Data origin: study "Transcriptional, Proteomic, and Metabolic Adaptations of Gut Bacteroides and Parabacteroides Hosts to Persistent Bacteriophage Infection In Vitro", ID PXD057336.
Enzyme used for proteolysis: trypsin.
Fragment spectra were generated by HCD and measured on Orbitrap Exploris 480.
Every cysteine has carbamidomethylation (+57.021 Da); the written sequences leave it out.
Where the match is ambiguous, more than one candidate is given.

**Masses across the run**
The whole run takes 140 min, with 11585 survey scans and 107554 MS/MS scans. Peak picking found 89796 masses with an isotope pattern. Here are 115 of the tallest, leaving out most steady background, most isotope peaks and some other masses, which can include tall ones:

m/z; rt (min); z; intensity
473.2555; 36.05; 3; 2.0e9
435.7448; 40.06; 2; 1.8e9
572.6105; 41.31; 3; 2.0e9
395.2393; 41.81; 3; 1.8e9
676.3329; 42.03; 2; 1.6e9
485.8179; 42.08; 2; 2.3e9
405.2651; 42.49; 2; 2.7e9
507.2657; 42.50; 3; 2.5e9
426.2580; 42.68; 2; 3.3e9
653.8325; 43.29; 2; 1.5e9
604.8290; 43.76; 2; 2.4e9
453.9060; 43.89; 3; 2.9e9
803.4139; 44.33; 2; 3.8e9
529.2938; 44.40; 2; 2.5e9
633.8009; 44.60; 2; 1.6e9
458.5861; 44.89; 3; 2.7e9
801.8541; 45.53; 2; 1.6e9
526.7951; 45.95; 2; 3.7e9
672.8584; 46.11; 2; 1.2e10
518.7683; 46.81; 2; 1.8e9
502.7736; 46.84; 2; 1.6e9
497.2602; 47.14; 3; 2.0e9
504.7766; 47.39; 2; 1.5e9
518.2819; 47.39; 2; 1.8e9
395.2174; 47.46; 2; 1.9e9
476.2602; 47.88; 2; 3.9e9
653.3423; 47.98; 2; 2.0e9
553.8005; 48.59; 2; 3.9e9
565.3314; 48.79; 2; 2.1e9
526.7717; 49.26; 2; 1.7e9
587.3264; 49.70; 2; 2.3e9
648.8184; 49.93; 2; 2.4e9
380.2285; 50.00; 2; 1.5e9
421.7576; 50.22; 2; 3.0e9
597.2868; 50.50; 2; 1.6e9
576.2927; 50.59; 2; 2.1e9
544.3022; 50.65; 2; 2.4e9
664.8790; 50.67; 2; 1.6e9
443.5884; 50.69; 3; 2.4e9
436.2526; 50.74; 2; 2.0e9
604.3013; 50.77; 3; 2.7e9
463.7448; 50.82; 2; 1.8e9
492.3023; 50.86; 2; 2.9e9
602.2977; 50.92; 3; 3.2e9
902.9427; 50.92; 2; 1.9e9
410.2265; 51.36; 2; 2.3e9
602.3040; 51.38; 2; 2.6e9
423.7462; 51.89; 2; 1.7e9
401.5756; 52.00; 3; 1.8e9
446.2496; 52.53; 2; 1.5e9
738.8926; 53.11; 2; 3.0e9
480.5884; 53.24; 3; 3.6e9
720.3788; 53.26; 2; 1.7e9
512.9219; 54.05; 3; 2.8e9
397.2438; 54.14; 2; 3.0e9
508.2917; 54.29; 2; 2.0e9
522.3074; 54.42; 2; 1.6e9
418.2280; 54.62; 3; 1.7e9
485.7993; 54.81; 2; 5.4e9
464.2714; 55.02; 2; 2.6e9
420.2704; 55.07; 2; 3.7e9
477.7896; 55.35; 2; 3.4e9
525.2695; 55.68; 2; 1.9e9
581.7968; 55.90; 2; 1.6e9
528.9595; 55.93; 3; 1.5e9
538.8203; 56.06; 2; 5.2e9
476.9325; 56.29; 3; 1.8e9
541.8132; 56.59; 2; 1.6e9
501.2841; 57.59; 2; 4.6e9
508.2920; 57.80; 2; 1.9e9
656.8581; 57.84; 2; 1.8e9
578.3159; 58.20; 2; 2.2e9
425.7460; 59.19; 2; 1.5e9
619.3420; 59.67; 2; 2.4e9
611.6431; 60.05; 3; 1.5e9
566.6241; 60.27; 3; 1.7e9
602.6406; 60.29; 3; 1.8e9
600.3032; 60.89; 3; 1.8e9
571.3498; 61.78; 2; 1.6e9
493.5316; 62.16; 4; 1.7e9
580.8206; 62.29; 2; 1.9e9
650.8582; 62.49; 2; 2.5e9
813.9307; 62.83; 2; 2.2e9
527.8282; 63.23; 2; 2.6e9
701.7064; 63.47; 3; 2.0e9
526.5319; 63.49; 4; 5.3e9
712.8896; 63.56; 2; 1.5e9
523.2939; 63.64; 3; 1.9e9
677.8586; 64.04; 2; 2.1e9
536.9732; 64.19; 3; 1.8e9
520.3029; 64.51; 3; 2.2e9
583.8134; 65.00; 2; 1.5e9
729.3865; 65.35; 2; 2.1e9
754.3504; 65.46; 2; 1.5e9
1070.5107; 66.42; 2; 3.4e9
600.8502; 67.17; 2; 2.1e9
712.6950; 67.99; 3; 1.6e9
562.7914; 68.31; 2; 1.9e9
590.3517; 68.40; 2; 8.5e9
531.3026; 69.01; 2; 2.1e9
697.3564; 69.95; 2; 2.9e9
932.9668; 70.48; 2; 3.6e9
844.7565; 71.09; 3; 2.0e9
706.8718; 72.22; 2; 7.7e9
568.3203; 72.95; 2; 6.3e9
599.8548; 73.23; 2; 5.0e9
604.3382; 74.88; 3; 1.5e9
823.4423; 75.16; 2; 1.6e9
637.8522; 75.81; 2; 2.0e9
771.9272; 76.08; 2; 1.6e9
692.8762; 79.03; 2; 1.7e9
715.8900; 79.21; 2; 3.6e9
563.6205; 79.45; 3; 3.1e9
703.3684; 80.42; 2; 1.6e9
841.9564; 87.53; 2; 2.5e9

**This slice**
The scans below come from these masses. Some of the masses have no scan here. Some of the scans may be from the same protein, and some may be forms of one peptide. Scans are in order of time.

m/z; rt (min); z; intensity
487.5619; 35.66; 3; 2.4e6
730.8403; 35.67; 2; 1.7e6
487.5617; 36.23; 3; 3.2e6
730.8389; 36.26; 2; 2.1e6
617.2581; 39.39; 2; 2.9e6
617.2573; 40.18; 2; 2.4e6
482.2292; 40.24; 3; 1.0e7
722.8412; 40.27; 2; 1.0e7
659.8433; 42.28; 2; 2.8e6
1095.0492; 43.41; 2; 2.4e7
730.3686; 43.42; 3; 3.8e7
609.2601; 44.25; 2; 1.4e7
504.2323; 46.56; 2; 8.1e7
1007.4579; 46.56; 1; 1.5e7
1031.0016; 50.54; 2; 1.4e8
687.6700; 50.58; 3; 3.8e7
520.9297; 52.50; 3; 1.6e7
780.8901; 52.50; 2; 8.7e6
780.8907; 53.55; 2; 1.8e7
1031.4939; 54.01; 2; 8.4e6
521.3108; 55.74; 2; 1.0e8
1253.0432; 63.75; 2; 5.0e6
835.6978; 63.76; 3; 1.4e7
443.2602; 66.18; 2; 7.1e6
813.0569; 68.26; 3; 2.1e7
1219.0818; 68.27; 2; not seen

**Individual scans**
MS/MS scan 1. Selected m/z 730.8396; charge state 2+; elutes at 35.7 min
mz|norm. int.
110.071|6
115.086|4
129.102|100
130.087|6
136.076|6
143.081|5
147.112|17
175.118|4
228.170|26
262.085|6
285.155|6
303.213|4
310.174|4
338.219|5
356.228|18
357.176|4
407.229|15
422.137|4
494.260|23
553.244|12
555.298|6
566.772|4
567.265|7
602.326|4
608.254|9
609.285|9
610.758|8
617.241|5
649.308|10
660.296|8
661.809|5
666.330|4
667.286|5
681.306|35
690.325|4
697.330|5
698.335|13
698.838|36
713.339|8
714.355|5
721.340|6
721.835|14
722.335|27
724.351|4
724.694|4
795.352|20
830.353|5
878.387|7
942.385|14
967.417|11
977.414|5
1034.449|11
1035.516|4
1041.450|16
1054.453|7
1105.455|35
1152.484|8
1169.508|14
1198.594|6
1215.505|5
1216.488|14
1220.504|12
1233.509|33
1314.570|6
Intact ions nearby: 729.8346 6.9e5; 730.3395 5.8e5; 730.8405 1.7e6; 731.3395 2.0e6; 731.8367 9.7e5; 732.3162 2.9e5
ID: VKQYM(ox)GEDSPYK
Confidence: 99%
Next best: -
Peak assignments: 129.10 y1-H2O, 130.09 y1-NH3, 136.08 imm(Y), 147.11 y1, 228.17 b2, 310.17 y2, 338.22 b3-H2O, 356.23 b3, 407.23 y3, 494.26 y4, 602.33 b5-CH4SO, 608.25 y10-H2O²⁺, 609.29 y5, 649.31 b5-NH3, 666.33 b5, 681.31 y11²⁺, 698.84 p-CH4SO²⁺, 721.84 p-H2O²⁺, 722.34 p-NH3²⁺, 795.35 y7, 878.39 y8-CH4SO, 942.39 y8, 967.42 b8, 1041.45 y9-CH4SO, 1054.45 b9, 1105.46 y9, 1169.51 y10-CH4SO, 1215.51 y10-H2O, 1216.49 y10-NH3, 1233.51 y10, 1314.57 b11

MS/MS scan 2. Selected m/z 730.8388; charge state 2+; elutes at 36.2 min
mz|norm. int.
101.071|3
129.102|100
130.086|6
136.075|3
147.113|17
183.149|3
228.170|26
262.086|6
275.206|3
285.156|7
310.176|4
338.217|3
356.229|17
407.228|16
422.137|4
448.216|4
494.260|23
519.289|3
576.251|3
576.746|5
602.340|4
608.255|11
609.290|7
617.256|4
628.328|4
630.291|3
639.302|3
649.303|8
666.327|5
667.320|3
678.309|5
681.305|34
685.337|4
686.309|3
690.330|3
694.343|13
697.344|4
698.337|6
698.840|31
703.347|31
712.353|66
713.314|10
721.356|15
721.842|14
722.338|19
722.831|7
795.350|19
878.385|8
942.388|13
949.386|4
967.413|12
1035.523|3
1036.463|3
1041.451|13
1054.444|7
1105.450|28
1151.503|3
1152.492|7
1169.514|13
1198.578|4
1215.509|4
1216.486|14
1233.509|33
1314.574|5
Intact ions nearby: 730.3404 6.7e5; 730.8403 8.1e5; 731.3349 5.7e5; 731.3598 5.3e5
Same precursor as scan 1. The peaks in common include scan 1's y3, y4, y5, y7, y8, y9, y10 and y11²⁺.
ID: VKQYM(ox)GEDSPYK
Confidence: 99%
Next best: -
Peak assignments: 101.07 imm(Q), 129.10 y1-H2O, 130.09 y1-NH3, 136.08 imm(Y), 147.11 y1, 228.17 b2, 310.18 y2, 338.22 b3-H2O, 356.23 b3, 407.23 y3, 494.26 y4, 519.29 b4, 576.25 b10²⁺, 608.26 y10-H2O²⁺, 609.29 y5, 617.26 y10²⁺, 649.30 b5-NH3, 666.33 b5, 681.31 y11²⁺, 698.84 p-CH4SO²⁺, 795.35 y7, 878.39 y8-CH4SO, 942.39 y8, 967.41 b8, 1041.45 y9-CH4SO, 1054.44 b9, 1105.45 y9, 1151.50 b10, 1169.51 y10-CH4SO, 1216.49 y10-NH3, 1233.51 y10, 1314.57 b11

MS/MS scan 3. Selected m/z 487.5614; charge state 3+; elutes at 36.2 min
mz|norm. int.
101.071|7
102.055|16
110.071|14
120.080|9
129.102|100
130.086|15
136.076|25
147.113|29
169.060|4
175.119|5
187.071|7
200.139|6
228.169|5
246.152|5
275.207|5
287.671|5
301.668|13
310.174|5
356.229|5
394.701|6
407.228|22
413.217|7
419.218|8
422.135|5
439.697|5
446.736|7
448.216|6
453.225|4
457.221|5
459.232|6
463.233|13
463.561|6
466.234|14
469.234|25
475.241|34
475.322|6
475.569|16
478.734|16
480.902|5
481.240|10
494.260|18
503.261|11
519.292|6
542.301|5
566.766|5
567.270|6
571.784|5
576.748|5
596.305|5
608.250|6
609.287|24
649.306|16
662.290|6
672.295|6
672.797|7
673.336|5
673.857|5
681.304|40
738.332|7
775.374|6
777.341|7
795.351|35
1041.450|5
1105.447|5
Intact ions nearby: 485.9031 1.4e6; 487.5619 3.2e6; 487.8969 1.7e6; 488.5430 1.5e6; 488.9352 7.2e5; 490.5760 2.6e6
Same neutral mass as scan 2, at another charge and at about the same time. Recurring here: that scan's y1, y2, y3, y4, y5, y7, y9 and y11²⁺.
ID: VKQYM(ox)GEDSPYK
Confidence: 99%
Next best: -
Peak assignments: 101.07 imm(Q), 102.06 imm(E), 129.10 y1-H2O, 130.09 y1-NH3, 136.08 imm(Y), 147.11 y1, 228.17 b2, 310.17 y2, 356.23 b3, 407.23 y3, 494.26 y4, 519.29 b4, 608.25 y10-H2O²⁺, 609.29 y5, 649.31 b5-NH3, 672.30 y11-H2O²⁺, 672.80 y11-NH3²⁺, 681.30 y11²⁺, 738.33 y6, 777.34 y7-H2O, 795.35 y7, 1041.45 y9-CH4SO, 1105.45 y9

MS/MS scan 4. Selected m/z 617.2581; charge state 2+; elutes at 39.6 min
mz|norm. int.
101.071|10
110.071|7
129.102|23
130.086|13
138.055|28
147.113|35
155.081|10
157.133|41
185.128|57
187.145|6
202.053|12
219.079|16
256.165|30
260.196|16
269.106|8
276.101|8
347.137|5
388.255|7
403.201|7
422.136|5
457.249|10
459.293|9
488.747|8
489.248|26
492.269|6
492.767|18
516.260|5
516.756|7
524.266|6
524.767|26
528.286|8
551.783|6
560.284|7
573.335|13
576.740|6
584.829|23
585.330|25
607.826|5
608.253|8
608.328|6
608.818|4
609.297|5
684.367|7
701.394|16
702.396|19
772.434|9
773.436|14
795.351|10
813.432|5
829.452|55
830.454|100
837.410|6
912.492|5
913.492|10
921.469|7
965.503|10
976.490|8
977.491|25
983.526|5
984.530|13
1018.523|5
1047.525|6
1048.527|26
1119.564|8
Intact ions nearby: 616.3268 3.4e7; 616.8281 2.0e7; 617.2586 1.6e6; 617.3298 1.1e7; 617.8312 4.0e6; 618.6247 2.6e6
Relative to scan 3, this peptide measures about 227.16 Da lighter. Shared peaks include scan 3's y1, y5 and y7.
ID: QYM(ox)GEDSPYK
Confidence: 90%
Next best: -
Peak assignments: 101.07 a1, 129.10 y1-H2O, 130.09 y1-NH3, 147.11 y1, 422.14 b3-NH3, 608.25 p-H2O²⁺, 609.30 y5, 795.35 y7
Apparently also in the isolation window: LAAM(ox)GAQNAQLK, charge 2, m/z 616.33; its peaks: 185.13 b2, 256.17 b3, 260.20 y2, 388.26 y3, 403.20 b4, 459.29 y4, 573.34 y5, 701.39 y6, 772.43 y7, 829.45 y8, 976.49 y9, 1047.53 y10

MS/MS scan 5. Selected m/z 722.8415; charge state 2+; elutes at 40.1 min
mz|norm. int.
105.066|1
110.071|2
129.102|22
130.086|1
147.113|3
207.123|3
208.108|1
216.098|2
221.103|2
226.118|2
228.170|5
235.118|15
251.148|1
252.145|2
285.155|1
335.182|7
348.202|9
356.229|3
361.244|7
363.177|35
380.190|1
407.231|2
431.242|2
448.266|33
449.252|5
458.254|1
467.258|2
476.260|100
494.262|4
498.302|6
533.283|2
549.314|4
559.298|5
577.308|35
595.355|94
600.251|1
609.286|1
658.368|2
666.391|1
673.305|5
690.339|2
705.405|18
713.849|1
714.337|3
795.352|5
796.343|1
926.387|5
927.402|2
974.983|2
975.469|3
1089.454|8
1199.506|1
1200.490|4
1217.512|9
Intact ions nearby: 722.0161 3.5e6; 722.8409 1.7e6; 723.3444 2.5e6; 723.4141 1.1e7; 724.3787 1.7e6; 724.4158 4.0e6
Against scan 3, the neutral mass is about 15.99 Da lighter. The peaks in common include that scan's b2, b3, y1, y3, y4, y5 and y7. Shifted by that mass, divided by the ion's charge: scan 3's y9 to 1089.45, y11²⁺ to 673.31.
ID: VKQYMGEDSPYK
Confidence: 90%
Next best: -
Peak assignments: 129.10 y1-H2O, 130.09 y1-NH3, 147.11 y1, 228.17 b2, 356.23 b3, 407.23 y3, 494.26 y4, 600.25 y10-H2O²⁺, 609.29 y5, 673.31 y11²⁺, 795.35 y7, 926.39 y8, 1089.45 y9, 1199.51 y10-H2O, 1200.49 y10-NH3, 1217.51 y10

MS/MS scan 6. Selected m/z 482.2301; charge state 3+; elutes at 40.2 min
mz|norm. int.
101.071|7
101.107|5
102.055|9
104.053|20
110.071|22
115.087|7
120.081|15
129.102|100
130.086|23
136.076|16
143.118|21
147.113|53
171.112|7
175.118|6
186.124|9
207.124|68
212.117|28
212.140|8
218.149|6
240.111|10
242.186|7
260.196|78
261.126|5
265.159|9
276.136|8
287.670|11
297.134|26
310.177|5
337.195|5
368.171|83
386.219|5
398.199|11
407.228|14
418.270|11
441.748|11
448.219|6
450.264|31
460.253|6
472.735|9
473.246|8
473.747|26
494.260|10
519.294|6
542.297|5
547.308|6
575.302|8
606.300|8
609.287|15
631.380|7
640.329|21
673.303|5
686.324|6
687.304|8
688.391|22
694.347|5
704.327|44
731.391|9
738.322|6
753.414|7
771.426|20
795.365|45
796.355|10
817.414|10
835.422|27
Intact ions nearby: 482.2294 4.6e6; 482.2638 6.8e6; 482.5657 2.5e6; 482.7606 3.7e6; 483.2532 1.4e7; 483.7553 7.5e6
The same neutral mass as scan 5, in a different charge state and at about the same time. The peaks in common include scan 5's y1, y3, y4, y5, y7 and y11²⁺.
ID: VKQYMGEDSPYK
Confidence: 99%
Next best: -
Peak assignments: 101.07 imm(Q), 101.11 imm(K), 102.06 imm(E), 104.05 imm(M), 129.10 y1-H2O, 130.09 y1-NH3, 136.08 imm(Y), 147.11 y1, 310.18 y2, 407.23 y3, 494.26 y4, 519.29 b4, 609.29 y5, 673.30 y11²⁺, 738.32 y6, 795.37 y7
Apparently also in the isolation window: KM(ox)LAEDLK, charge 2, m/z 482.26; its peaks: 260.20 y2, 276.14 b2, 575.30 y5, 688.39 y6, 704.33 b6, 817.41 b7, 835.42 y7

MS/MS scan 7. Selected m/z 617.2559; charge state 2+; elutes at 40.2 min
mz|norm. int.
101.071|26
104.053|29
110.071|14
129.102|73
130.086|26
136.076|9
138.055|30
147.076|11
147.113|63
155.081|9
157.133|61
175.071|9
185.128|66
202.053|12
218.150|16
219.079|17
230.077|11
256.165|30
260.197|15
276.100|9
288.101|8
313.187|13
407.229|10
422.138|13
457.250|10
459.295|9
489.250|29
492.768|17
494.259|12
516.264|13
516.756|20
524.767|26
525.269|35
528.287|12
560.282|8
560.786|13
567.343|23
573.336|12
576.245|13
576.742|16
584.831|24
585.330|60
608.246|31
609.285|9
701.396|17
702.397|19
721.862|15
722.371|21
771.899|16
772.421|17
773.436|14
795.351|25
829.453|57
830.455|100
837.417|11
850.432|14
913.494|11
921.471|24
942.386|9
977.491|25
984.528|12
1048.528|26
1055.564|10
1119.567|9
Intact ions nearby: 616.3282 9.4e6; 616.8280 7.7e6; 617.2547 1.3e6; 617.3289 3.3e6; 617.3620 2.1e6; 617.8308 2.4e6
Same precursor as scan 4. The peaks in common include scan 4's y1, y5 and y7.
ID: QYM(ox)GEDSPYK
Confidence: 99%
Next best: -
Peak assignments: 101.07 a1, 104.05 imm(M), 129.10 y1-H2O, 130.09 y1-NH3, 136.08 imm(Y), 147.11 y1, 407.23 y3, 422.14 b3-NH3, 494.26 y4, 608.25 p-H2O²⁺, 609.29 y5, 795.35 y7, 942.39 y8
Apparently also in the isolation window: LAAM(ox)GAQNAQLK, charge 2, m/z 616.33; its peaks: 185.13 b2, 256.17 b3, 260.20 y2, 459.30 y4, 573.34 y5, 701.40 y6, 829.45 y8

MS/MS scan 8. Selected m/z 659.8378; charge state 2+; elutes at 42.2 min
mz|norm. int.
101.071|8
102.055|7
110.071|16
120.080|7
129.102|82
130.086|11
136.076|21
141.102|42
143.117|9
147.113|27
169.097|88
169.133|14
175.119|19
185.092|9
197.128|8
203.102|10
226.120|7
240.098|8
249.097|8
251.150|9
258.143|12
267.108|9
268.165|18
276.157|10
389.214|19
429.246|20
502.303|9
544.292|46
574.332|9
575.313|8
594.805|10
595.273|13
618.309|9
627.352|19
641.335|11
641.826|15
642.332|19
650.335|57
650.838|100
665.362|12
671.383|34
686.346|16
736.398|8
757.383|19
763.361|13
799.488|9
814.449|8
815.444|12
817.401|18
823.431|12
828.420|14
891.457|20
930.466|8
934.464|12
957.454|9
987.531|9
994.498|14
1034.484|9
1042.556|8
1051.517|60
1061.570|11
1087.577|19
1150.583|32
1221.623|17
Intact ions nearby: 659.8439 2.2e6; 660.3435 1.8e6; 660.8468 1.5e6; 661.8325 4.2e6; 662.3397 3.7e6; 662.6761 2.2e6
ID: PAVGGNSAYINQK
Confidence: 99%
Next best: -
Peak assignments: 101.07 imm(Q), 129.10 y1-H2O, 130.09 y1-NH3, 136.08 imm(Y), 141.10 a2, 147.11 y1, 169.10 b2, 258.14 y2-NH3, 268.17 b3, 389.21 y3, 502.30 y4, 650.84 p-H2O²⁺, 665.36 y5, 736.40 y6, 823.43 y7, 930.47 b10, 994.50 y9, 1034.48 y10-NH3, 1051.52 y10, 1150.58 y11, 1221.62 y12

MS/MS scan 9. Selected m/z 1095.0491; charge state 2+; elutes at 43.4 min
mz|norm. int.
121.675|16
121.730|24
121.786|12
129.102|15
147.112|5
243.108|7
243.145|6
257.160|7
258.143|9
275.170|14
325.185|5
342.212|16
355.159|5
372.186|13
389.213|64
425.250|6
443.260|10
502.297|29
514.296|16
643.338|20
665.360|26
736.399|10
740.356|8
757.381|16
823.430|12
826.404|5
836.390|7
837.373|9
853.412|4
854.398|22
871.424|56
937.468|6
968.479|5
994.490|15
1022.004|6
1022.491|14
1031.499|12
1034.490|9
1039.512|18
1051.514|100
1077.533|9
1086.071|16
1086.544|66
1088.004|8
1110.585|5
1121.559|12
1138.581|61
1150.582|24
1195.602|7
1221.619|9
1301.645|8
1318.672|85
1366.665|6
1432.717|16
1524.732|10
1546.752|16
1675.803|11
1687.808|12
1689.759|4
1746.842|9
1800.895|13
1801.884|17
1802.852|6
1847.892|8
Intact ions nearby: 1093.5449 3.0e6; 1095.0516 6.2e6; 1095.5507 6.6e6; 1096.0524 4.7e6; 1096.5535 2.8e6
Relative to scan 8, the neutral mass is about 870.42 Da heavier. Recurring here: scan 8's y4, y5, y6, y7, y9, y10, y11 and y12. Moved by the same mass: scan 8's b2 to 1039.51 (b10 here), b3 to 1138.58 (b11 here), b10 to 1800.90 (b18 here).
ID: KNVTAENNPAVGGNSAYINQK
Confidence: 99%
Next best: -
Peak assignments: 129.10 y1-H2O, 147.11 y1, 243.11 internal-NQ, 243.15 b2, 257.16 y2-H2O, 258.14 y2-NH3, 275.17 y2, 325.19 b3-NH3, 342.21 b3, 372.19 y3-NH3, 389.21 y3, 425.25 b4-H2O, 443.26 b4, 502.30 y4, 514.30 b5, 643.34 b6, 665.36 y5, 736.40 y6, 740.36 b7-NH3, 757.38 b7, 823.43 y7, 853.41 b8-H2O, 854.40 b8-NH3, 871.42 b8, 937.47 y8, 968.48 b9, 994.49 y9, 1022.00 b20²⁺, 1022.49 b10-NH3, 1034.49 y10-NH3, 1039.51 b10, 1051.51 y10, 1086.54 p-NH3²⁺, 1110.59 a11, 1121.56 b11-NH3, 1138.58 b11, 1150.58 y11, 1195.60 b12, 1221.62 y12, 1301.65 y13-NH3, 1318.67 y13, 1366.67 b14, 1432.72 y14, 1524.73 b16, 1546.75 y15, 1675.80 y16, 1687.81 b17, 1746.84 y17, 1800.90 b18, 1801.88 b18 13C, 1847.89 y18

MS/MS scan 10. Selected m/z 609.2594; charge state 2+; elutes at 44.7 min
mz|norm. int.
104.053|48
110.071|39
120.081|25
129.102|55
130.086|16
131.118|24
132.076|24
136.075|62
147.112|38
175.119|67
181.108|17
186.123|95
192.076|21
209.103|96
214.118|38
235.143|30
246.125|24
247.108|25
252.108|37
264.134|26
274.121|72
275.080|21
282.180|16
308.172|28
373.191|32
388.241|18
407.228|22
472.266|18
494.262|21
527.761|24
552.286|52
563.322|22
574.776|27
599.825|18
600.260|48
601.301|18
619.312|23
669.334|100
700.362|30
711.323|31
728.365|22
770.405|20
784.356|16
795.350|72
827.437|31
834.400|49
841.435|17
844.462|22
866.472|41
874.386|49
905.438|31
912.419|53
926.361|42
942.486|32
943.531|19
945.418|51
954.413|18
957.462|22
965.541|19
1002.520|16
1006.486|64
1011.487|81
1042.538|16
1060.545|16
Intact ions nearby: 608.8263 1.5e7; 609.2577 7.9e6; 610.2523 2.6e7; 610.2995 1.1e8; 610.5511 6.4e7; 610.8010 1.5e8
Against scan 7, the neutral mass is about 15.99 Da lighter. Recurring here: scan 7's y1, y3, y4 and y7.
ID: QYMGEDSPYK
Confidence: 90%
Next best: -
Peak assignments: 104.05 imm(M), 129.10 y1-H2O, 130.09 y1-NH3, 136.08 imm(Y), 147.11 y1, 264.13 a2, 274.12 b2-H2O, 407.23 y3, 494.26 y4, 600.26 p-H2O²⁺, 795.35 y7
Apparently also in the isolation window: GGHVTQFITTR, charge 2, m/z 608.83; its peaks: 175.12 y1, 252.11 b3, 866.47 y7, 965.54 y8, 1042.54 b10

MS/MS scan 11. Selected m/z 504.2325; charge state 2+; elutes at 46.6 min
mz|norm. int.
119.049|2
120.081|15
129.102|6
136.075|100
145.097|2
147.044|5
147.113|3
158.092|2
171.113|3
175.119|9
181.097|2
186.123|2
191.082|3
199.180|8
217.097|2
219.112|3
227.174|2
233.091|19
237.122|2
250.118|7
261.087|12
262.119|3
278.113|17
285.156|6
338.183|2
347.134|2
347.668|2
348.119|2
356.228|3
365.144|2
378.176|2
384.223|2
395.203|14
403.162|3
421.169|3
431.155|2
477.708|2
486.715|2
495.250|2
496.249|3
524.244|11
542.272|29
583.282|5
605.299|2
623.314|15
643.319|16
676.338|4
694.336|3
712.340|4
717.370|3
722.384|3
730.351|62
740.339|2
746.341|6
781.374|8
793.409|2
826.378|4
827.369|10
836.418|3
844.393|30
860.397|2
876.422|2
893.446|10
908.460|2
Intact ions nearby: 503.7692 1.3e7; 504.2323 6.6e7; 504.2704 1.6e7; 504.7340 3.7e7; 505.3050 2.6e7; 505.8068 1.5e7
ID: YNSTFGYR
Confidence: 99%
Next best: -
Peak assignments: 120.08 imm(F), 136.08 imm(Y), 158.09 y1-NH3, 175.12 y1, 250.12 a2, 261.09 b2-NH3, 278.11 b2, 338.18 y2, 347.13 b3-H2O, 348.12 b3-NH3, 365.14 b3, 378.18 y3-NH3, 395.20 y3, 542.27 y4, 643.32 y5, 712.34 y6-H2O, 730.35 y6, 826.38 y7-H2O, 827.37 y7-NH3, 844.39 y7
Apparently also in the isolation window: IGNVVGYER, charge 2, m/z 503.77; its peaks: 171.11 b2, 285.16 b3, 384.22 b4, 524.24 y4, 623.31 y5, 722.38 y6, 893.45 y8

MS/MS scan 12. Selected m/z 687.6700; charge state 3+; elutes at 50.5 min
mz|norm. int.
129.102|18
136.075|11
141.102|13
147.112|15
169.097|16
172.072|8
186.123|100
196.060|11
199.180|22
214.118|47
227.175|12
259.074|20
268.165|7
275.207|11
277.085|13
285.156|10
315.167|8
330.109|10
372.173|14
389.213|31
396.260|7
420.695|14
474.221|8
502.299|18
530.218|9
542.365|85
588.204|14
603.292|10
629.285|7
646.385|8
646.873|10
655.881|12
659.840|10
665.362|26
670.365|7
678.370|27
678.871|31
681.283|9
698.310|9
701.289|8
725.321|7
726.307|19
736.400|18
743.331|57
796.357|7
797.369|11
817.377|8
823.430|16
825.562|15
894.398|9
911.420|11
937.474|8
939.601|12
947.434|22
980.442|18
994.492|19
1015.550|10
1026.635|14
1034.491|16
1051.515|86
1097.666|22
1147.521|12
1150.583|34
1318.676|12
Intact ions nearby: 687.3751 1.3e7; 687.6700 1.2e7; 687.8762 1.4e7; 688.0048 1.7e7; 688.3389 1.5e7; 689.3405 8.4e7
Against scan 9, this peptide measures about 128.10 Da lighter. Shared peaks include scan 9's y5, y6, y7, y8, y9, y10, y11 and y13. Moved by the same mass: scan 9's b3 to 214.12 (b2 here), b4 to 315.17 (b3 here), b7 to 629.29 (b6 here), b8 to 743.33 (b7 here), b10 to 911.42 (b9 here).
ID: NVTAENNPAVGGNSAYINQK
Confidence: 99%
Next best: -
Peak assignments: 129.10 y1-H2O, 136.08 imm(Y), 141.10 internal-PA-CO, 147.11 y1, 169.10 internal-PA, 172.07 internal-GN, 186.12 a2, 214.12 b2, 268.17 internal-PAV, 285.16 internal-AVGG, 315.17 b3, 389.21 y3, 502.30 y4, 629.29 b6, 659.84 y13²⁺, 665.36 y5, 725.32 b7-H2O, 726.31 b7-NH3, 736.40 y6, 743.33 b7, 823.43 y7, 894.40 b9-NH3, 911.42 b9, 937.47 y8, 994.49 y9, 1034.49 y10-NH3, 1051.52 y10, 1150.58 y11, 1318.68 y13
Apparently also in the isolation window: EM(ox)ASNGLIPGIKK, charge 2, m/z 687.38; its peaks: 275.21 y2, 277.09 b2, 542.37 y5, 939.60 y9, 1026.64 y10, 1097.67 y11

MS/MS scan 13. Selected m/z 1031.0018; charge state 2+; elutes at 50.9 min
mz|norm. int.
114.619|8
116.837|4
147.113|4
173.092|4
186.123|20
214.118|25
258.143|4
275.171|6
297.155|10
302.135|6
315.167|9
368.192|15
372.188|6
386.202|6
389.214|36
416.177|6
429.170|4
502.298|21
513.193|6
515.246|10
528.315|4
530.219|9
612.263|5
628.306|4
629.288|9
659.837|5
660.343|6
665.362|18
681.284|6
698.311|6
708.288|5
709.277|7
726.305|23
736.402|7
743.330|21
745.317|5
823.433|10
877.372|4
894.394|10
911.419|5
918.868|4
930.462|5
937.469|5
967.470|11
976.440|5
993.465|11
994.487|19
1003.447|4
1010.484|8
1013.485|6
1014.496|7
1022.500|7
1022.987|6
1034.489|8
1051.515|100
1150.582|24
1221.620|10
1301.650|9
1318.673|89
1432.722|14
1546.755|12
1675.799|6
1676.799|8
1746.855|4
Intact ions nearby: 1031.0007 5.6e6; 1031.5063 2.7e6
The same neutral mass as scan 12, at another charge and at about the same time. Shared peaks include that scan's y6, y7, y8, y9, y10, y11, y13 and y13²⁺.
ID: NVTAENNPAVGGNSAYINQK
Confidence: 99%
Next best: -
Peak assignments: 147.11 y1, 173.09 internal-TA, 186.12 a2, 214.12 b2, 258.14 y2-NH3, 275.17 y2, 297.16 b3-H2O, 302.14 internal-TAE, 315.17 b3, 368.19 b4-H2O, 372.19 y3-NH3, 386.20 b4, 389.21 y3, 416.18 internal-TAEN, 429.17 internal-AENN, 502.30 y4, 515.25 b5, 612.26 b6-NH3, 629.29 b6, 659.84 y13²⁺, 660.34 y13²⁺ 13C, 665.36 y5, 726.31 b7-NH3, 736.40 y6, 743.33 b7, 823.43 y7, 894.39 b9-NH3, 911.42 b9, 937.47 y8, 993.47 b10-NH3, 994.49 y9, 1010.48 b10, 1022.50 p-NH3²⁺, 1034.49 y10-NH3, 1051.52 y10, 1150.58 y11, 1221.62 y12, 1301.65 y13-NH3, 1318.67 y13, 1432.72 y14, 1546.76 y15, 1675.80 y16, 1676.80 y16 13C, 1746.86 y17

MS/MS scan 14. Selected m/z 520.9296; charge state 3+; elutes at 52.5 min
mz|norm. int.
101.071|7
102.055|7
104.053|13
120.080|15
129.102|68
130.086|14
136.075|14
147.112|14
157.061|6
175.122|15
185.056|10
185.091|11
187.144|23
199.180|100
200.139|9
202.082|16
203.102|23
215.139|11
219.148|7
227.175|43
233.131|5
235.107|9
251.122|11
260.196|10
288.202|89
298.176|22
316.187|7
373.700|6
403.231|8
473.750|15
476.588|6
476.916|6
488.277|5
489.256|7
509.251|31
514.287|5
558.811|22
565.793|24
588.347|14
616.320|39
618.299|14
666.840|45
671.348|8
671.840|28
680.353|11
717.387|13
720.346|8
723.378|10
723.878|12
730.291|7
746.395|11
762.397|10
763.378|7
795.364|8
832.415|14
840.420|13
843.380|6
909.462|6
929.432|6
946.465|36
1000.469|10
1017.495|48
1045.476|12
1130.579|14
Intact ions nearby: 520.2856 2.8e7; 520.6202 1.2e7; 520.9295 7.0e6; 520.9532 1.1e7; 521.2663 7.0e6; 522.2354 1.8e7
ID: SNQN(deam)GLSIKEWQR
Confidence: 99%
Next best: -
Peak assignments: 101.07 imm(Q), 102.06 imm(E), 185.06 b2-NH3, 202.08 b2, 373.70 y5²⁺, 489.26 y3, 558.81 y9²⁺, 616.32 y10²⁺, 618.30 y4, 671.35 y11-H2O²⁺, 671.84 y11-NH3²⁺, 680.35 y11²⁺, 746.40 y5

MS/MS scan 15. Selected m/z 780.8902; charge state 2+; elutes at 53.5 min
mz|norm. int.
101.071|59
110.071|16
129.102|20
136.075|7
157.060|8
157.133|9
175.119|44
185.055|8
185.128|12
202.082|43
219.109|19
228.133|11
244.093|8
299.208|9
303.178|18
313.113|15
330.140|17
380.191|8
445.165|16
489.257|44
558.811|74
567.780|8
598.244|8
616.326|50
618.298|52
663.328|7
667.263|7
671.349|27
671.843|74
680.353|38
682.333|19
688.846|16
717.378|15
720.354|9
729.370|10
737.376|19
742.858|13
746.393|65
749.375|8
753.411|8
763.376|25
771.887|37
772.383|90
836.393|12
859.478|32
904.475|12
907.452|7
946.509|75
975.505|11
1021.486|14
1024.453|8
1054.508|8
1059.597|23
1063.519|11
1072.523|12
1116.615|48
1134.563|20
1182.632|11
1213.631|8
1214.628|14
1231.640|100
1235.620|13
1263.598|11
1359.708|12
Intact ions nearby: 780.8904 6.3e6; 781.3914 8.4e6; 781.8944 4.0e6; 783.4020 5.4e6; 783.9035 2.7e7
Same neutral mass as scan 14, in a different charge state. Recurring here: that scan's b2, y3, y4, y5, y9²⁺, y10²⁺ and y11²⁺.
ID: SNQN(deam)GLSIKEWQR
Confidence: 99%
Next best: -
Peak assignments: 101.07 imm(Q), 175.12 y1, 185.06 b2-NH3, 202.08 b2, 244.09 internal-QN(deam), 303.18 y2, 313.11 b3-NH3, 330.14 b3, 445.17 b4, 489.26 y3, 558.81 y9²⁺, 598.24 b6-NH3, 616.33 y10²⁺, 618.30 y4, 671.35 y11-H2O²⁺, 671.84 y11-NH3²⁺, 680.35 y11²⁺, 729.37 y5-NH3, 737.38 y12²⁺, 746.39 y5, 771.89 p-H2O²⁺, 772.38 p-NH3²⁺, 859.48 y6, 946.51 y7, 1054.51 b10-H2O, 1059.60 y8, 1072.52 b10, 1116.62 y9, 1213.63 y10-H2O, 1231.64 y10, 1359.71 y11

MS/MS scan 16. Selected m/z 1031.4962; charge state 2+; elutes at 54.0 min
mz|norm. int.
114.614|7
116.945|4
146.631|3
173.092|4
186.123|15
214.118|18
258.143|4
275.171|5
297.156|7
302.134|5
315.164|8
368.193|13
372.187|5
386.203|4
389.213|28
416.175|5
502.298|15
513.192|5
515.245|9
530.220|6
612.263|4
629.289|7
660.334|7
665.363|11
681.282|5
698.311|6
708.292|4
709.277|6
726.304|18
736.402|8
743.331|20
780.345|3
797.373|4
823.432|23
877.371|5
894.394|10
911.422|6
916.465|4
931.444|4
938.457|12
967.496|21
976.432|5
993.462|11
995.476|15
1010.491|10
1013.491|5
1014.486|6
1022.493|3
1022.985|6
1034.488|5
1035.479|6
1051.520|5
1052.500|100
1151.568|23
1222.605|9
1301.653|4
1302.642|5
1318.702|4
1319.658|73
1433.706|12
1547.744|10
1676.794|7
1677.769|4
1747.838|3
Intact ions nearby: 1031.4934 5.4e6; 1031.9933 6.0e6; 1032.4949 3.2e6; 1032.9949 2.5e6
Relative to scan 13, the neutral mass is about 0.99 Da heavier. Recurring here: scan 13's b9, b10, y2, y3, y4, y5, y6 and y7. Moved by the same mass: that scan's y8 to 938.46, y9 to 995.48, y10 to 1052.50, y11 to 1151.57, y12 to 1222.61.
ID: NVTAENNPAVGGN(deam)SAYINQK
Confidence: 99%
Next best: -
Peak assignments: 173.09 internal-TA, 186.12 a2, 214.12 b2, 258.14 y2-NH3, 275.17 y2, 297.16 b3-H2O, 302.13 internal-TAE, 315.16 b3, 368.19 b4-H2O, 372.19 y3-NH3, 386.20 b4, 389.21 y3, 416.18 internal-TAEN, 502.30 y4, 515.25 b5, 612.26 b6-NH3, 629.29 b6, 660.33 y13²⁺, 665.36 y5, 726.30 b7-NH3, 736.40 y6, 743.33 b7, 823.43 y7, 894.39 b9-NH3, 911.42 b9, 938.46 y8, 993.46 b10-NH3, 995.48 y9, 1010.49 b10, 1022.49 p-H2O²⁺, 1022.99 p-NH3²⁺, 1034.49 y10-H2O, 1035.48 y10-NH3, 1052.50 y10, 1151.57 y11, 1222.61 y12, 1301.65 y13-H2O, 1302.64 y13-NH3, 1319.66 y13, 1433.71 y14, 1547.74 y15, 1676.79 y16, 1747.84 y17

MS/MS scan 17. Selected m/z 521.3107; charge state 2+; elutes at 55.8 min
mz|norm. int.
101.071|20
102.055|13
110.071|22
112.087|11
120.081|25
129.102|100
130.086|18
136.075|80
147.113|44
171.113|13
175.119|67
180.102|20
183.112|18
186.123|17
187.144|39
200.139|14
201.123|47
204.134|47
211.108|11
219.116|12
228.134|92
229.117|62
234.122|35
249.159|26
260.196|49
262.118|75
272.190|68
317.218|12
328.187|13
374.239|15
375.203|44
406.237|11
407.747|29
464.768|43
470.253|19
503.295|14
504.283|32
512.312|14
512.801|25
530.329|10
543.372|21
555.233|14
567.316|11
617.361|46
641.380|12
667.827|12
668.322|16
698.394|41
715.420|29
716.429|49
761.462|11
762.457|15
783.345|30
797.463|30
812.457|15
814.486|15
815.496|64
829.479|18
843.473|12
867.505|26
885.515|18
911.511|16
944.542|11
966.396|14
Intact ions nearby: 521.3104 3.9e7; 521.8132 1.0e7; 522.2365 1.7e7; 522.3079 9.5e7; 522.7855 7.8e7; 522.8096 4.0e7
ID: LNVGDVLRR
Confidence: 99%
Next best: -
Peak assignments: 112.09 imm(R-NH3), 175.12 y1, 200.14 a2, 211.11 b2-NH3, 228.13 b2, 272.19 y4²⁺, 328.19 internal-DVL, 407.75 y7²⁺, 464.77 y8²⁺, 512.80 p-NH3²⁺, 543.37 y4, 698.39 y6-NH3, 715.42 y6, 797.46 y7-NH3, 814.49 y7, 867.51 b8, 911.51 y8-NH3

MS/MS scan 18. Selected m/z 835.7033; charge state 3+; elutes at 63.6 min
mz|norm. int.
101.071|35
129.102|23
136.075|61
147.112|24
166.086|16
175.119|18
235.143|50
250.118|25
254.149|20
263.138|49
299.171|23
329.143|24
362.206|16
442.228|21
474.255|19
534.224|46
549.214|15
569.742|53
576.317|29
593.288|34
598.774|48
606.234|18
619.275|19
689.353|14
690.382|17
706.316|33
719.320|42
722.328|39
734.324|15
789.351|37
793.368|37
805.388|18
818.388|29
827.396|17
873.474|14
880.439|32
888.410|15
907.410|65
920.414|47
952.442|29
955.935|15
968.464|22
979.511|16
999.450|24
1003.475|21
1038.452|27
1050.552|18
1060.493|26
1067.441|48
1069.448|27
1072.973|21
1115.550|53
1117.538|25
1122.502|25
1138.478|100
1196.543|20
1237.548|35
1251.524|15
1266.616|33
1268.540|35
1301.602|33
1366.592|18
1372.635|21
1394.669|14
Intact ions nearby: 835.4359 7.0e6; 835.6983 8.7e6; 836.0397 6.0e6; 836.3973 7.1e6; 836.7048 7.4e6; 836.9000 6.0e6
ID: RPDGTFDYDAVETMNAESTNGSK
Confidence: 99%
Next best: -
Peak assignments: 129.10 y1-H2O, 136.08 imm(Y), 147.11 y1, 534.22 b9²⁺, 569.74 b10²⁺, 593.29 y6, 619.28 b11²⁺, 722.33 y7, 734.32 b13²⁺, 789.35 b7, 793.37 y8, 907.41 y9, 1038.45 y10, 1067.44 b9, 1138.48 b10, 1237.55 b11, 1251.52 y12-NH3, 1268.54 y12, 1366.59 b12
Apparently also in the isolation window: YVVM(ox)SAPSKDDTPM(ox)FVCGVNEK, charge 3, m/z 836.05; its peaks: 263.14 b2, 362.21 b3, 706.32 y6, 805.39 y7, 1196.54 y10

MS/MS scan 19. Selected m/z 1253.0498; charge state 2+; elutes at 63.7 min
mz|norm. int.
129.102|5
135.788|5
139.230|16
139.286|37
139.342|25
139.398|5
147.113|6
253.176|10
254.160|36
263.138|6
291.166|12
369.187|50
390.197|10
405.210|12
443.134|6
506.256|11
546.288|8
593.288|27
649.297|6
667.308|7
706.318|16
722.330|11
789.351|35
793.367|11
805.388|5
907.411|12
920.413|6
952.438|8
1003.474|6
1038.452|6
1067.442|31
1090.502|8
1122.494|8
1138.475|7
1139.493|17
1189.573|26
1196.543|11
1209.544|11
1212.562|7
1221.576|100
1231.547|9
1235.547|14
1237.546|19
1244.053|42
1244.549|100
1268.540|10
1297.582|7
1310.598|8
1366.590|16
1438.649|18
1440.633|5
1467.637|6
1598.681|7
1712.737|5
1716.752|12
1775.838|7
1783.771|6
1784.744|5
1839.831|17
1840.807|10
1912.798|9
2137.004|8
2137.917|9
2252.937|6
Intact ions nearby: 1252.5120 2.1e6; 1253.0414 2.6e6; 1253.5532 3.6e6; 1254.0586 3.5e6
Same neutral mass as scan 18, in a different charge state and at about the same time. The peaks in common include that scan's b12, y1, y6, y7, y8, y9, y10 and y12.
ID: RPDGTFDYDAVETMNAESTNGSK
Confidence: 99%
Next best: -
Peak assignments: 129.10 y1-H2O, 147.11 y1, 254.16 b2, 291.17 y3, 369.19 b3, 405.21 y4, 506.26 y5, 593.29 y6, 722.33 y7, 789.35 b7, 793.37 y8, 907.41 y9, 1038.45 y10, 1067.44 b9, 1138.48 b10, 1139.49 y11, 1209.54 a11, 1237.55 b11, 1268.54 y12, 1366.59 b12, 1438.65 y14, 1467.64 b13, 1598.68 b14, 1783.77 b16, 1912.80 b17

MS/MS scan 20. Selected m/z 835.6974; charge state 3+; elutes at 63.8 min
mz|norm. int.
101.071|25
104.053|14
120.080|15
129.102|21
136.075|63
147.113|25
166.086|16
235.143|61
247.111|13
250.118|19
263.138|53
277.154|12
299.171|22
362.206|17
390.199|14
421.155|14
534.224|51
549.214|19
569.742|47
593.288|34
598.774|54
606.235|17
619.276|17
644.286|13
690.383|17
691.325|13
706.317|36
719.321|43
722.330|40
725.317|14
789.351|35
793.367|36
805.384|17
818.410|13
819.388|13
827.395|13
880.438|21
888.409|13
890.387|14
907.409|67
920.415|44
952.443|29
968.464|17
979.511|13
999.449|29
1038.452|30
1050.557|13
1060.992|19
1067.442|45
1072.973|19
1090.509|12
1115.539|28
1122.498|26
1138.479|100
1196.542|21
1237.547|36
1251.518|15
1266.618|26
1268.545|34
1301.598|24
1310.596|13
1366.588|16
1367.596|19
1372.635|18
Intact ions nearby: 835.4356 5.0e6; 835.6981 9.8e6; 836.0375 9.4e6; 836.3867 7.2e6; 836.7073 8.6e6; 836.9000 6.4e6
Same neutral mass as scan 19, at another charge and at about the same time. The peaks in common include scan 19's b12, y1, y6, y7, y8, y9, y10 and y12.
ID: RPDGTFDYDAVETMNAESTNGSK
Confidence: 99%
Next best: -
Peak assignments: 104.05 imm(M), 120.08 imm(F), 129.10 y1-H2O, 136.08 imm(Y), 147.11 y1, 534.22 b9²⁺, 569.74 b10²⁺, 593.29 y6, 619.28 b11²⁺, 722.33 y7, 725.32 b13-H2O²⁺, 789.35 b7, 793.37 y8, 890.39 y9-NH3, 907.41 y9, 1038.45 y10, 1067.44 b9, 1138.48 b10, 1237.55 b11, 1251.52 y12-NH3, 1268.55 y12, 1366.59 b12, 1367.60 y13
Apparently also in the isolation window: YVVM(ox)SAPSKDDTPM(ox)FVCGVNEK, charge 3, m/z 836.04; its peaks: 263.14 b2, 362.21 b3, 390.20 y3, 706.32 y6, 805.38 y7, 1196.54 y10, 1310.60 b12

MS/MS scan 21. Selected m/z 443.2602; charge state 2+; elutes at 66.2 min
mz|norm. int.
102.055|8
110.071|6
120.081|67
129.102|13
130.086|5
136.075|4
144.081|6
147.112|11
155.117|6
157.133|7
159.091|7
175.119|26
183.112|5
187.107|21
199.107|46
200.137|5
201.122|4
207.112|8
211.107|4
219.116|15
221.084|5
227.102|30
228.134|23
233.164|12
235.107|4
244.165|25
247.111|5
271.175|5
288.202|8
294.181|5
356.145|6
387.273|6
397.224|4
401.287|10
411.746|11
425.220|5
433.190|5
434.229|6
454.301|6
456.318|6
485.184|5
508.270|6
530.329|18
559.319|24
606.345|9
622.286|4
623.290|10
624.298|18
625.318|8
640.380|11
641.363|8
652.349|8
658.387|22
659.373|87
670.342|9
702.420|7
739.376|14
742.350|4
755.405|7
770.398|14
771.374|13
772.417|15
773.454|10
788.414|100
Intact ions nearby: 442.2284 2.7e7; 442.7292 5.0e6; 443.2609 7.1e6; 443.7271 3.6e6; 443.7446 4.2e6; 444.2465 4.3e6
Against scan 17, the neutral mass is about 156.10 Da lighter. Recurring here: that scan's b2 and y1. Shifted by that mass: that scan's y4 to 387.27 (y3 here), y6 to 559.32 (y5 here), y7 to 658.39 (y6 here).
ID: LNVGDVLR
Confidence: 99%
Next best: -
Peak assignments: 175.12 y1, 200.14 a2, 211.11 b2-NH3, 228.13 b2, 271.18 y2-NH3, 288.20 y2, 387.27 y3, 559.32 y5, 640.38 y6-H2O, 641.36 y6-NH3, 658.39 y6, 755.41 y7-NH3

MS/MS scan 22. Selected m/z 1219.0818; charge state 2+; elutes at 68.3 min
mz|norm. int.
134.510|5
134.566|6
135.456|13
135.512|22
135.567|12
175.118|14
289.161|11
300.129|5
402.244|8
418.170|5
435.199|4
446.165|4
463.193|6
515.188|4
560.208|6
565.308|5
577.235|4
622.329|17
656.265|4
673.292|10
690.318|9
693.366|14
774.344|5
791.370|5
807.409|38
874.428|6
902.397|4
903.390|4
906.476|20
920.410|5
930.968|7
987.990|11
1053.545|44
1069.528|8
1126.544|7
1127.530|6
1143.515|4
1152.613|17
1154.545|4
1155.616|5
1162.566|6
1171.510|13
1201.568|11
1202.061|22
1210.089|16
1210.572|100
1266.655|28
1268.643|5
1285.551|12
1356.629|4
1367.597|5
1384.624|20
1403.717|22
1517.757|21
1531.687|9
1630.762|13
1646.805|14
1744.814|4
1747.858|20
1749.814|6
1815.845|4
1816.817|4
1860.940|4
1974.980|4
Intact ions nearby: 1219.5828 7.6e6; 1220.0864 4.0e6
ID: GGANYNLTENHNVFVNAGYINR
Confidence: 99%
Next best: -
Peak assignments: 175.12 y1, 289.16 y2, 300.13 b4, 402.24 y3, 435.20 a5, 446.17 b5-NH3, 463.19 b5, 560.21 b6-NH3, 565.31 y4, 577.24 b6, 622.33 y5, 673.29 b7-NH3, 690.32 b7, 693.37 y6, 774.34 b8-NH3, 791.37 b8, 807.41 y7, 874.43 y15²⁺, 902.40 b9-H2O, 903.39 b9-NH3, 906.48 y8, 920.41 b9, 930.97 y16²⁺, 987.99 y17²⁺, 1053.55 y9, 1069.53 y18²⁺, 1126.54 y19²⁺, 1143.52 a11, 1152.61 y10, 1171.51 b11, 1210.09 p-H2O²⁺, 1210.57 p-NH3²⁺, 1266.66 y11, 1285.55 b12, 1356.63 a13, 1367.60 b13-NH3, 1384.62 b13, 1403.72 y12, 1517.76 y13, 1531.69 b14, 1630.76 b15, 1646.81 y14, 1744.81 b16, 1747.86 y15, 1815.85 b17, 1860.94 y16, 1974.98 y17

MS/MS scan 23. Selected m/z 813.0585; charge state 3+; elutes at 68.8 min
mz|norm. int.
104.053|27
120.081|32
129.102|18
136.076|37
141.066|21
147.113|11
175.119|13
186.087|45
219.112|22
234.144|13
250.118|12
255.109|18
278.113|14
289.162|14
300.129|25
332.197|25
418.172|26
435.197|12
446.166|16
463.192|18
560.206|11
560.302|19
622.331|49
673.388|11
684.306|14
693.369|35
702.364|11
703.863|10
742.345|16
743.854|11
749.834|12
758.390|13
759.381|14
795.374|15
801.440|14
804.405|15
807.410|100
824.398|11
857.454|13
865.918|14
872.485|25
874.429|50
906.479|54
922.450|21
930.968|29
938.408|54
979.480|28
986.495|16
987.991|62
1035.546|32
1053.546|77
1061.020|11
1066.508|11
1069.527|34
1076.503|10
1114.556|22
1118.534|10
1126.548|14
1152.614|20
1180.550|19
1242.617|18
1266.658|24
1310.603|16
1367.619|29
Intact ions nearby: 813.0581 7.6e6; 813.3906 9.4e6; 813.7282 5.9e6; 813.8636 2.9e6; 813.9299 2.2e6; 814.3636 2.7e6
The same neutral mass as scan 22, at another charge and at about the same time. Recurring here: scan 22's y9, y10, y11, y15²⁺, y16²⁺, y17²⁺, y18²⁺ and y19²⁺.
ID: GGANYNLTENHNVFVNAGYINR
Confidence: 99%
Next best: -
Peak assignments: 120.08 imm(F), 136.08 imm(Y), 175.12 y1, 186.09 b3, 250.12 internal-NY-CO, 278.11 internal-NY, 289.16 y2, 300.13 b4, 435.20 a5, 446.17 b5-NH3, 463.19 b5, 560.21 b6-NH3, 622.33 y5, 684.31 b13-NH3²⁺, 693.37 y6, 702.36 y12²⁺, 759.38 y13²⁺, 807.41 y7, 865.92 y15-NH3²⁺, 874.43 y15²⁺, 906.48 y8, 922.45 y16-NH3²⁺, 930.97 y16²⁺, 979.48 y17-NH3²⁺, 987.99 y17²⁺, 1053.55 y9, 1061.02 y18-NH3²⁺, 1069.53 y18²⁺, 1126.55 y19²⁺, 1152.61 y10, 1266.66 y11
Apparently also in the isolation window: ISALQQEVNNLQNR, charge 2, m/z 813.93; its peaks: 758.39 y6, 857.45 y7, 986.50 y8, 1114.56 y9, 1242.62 y10

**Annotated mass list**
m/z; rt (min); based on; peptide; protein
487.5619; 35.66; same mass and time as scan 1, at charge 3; VKQYM(ox)GEDSPYK; TonB-dependent receptor (A0A3E4KRE7)
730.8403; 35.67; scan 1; VKQYM(ox)GEDSPYK; TonB-dependent receptor (A0A3E4KRE7)
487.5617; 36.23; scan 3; VKQYM(ox)GEDSPYK; TonB-dependent receptor (A0A3E4KRE7)
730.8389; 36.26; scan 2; VKQYM(ox)GEDSPYK; TonB-dependent receptor (A0A3E4KRE7)
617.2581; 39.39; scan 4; QYM(ox)GEDSPYK; TonB-dependent receptor (A0A3E4KRE7)
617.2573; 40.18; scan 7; QYM(ox)GEDSPYK; TonB-dependent receptor (A0A3E4KRE7)
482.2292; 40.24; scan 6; VKQYMGEDSPYK; TonB-dependent receptor (A0A3E4KRE7)
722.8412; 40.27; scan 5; VKQYMGEDSPYK; TonB-dependent receptor (A0A3E4KRE7)
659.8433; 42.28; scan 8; PAVGGNSAYINQK; TonB-dependent receptor (A0A3E4KRE7)
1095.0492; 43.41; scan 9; KNVTAENNPAVGGNSAYINQK; TonB-dependent receptor (A0A3E4KRE7)
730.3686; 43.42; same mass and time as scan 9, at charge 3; KNVTAENNPAVGGNSAYINQK; TonB-dependent receptor (A0A3E4KRE7)
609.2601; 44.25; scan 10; QYMGEDSPYK; TonB-dependent receptor (A0A3E4KRE7)
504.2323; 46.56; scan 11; YNSTFGYR; TonB-dependent receptor (A0A3E4KRE7)
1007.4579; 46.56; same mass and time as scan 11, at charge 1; YNSTFGYR; TonB-dependent receptor (A0A3E4KRE7)
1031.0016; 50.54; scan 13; NVTAENNPAVGGNSAYINQK; TonB-dependent receptor (A0A3E4KRE7)
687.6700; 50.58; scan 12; NVTAENNPAVGGNSAYINQK; TonB-dependent receptor (A0A3E4KRE7)
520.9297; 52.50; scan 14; SNQN(deam)GLSIKEWQR; TonB-dependent receptor (A0A3E4KRE7)
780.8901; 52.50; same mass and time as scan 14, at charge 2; SNQN(deam)GLSIKEWQR; TonB-dependent receptor (A0A3E4KRE7)
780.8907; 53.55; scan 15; SNQN(deam)GLSIKEWQR; TonB-dependent receptor (A0A3E4KRE7)
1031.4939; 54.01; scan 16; NVTAENNPAVGGN(deam)SAYINQK; TonB-dependent receptor (A0A3E4KRE7)
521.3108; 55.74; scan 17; LNVGDVLRR; TonB-dependent receptor (A0A3E4KRE7)
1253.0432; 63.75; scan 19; RPDGTFDYDAVETMNAESTNGSK; TonB-dependent receptor (A0A3E4KRE7)
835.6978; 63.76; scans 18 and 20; RPDGTFDYDAVETMNAESTNGSK; TonB-dependent receptor (A0A3E4KRE7)
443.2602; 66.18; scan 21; LNVGDVLR; TonB-dependent receptor (A0A3E4KRE7)
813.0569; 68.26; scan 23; GGANYNLTENHNVFVNAGYINR; TonB-dependent receptor (A0A3E4KRE7)
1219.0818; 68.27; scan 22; GGANYNLTENHNVFVNAGYINR; TonB-dependent receptor (A0A3E4KRE7)

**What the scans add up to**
- Scans 1, 2, 3, 4, 5, 6, 7, 8, 9, 10, 11, 12, 13, 14, 15, 16, 17, 18, 19, 20, 21, 22 and 23: 11 peptides of TonB-dependent receptor (DWX27_23840, A0A3E4KRE7, Bacteroides intestinalis). These scans cover residues 323-355, 426-448, 510-539 and 601-622 of its 899 residues.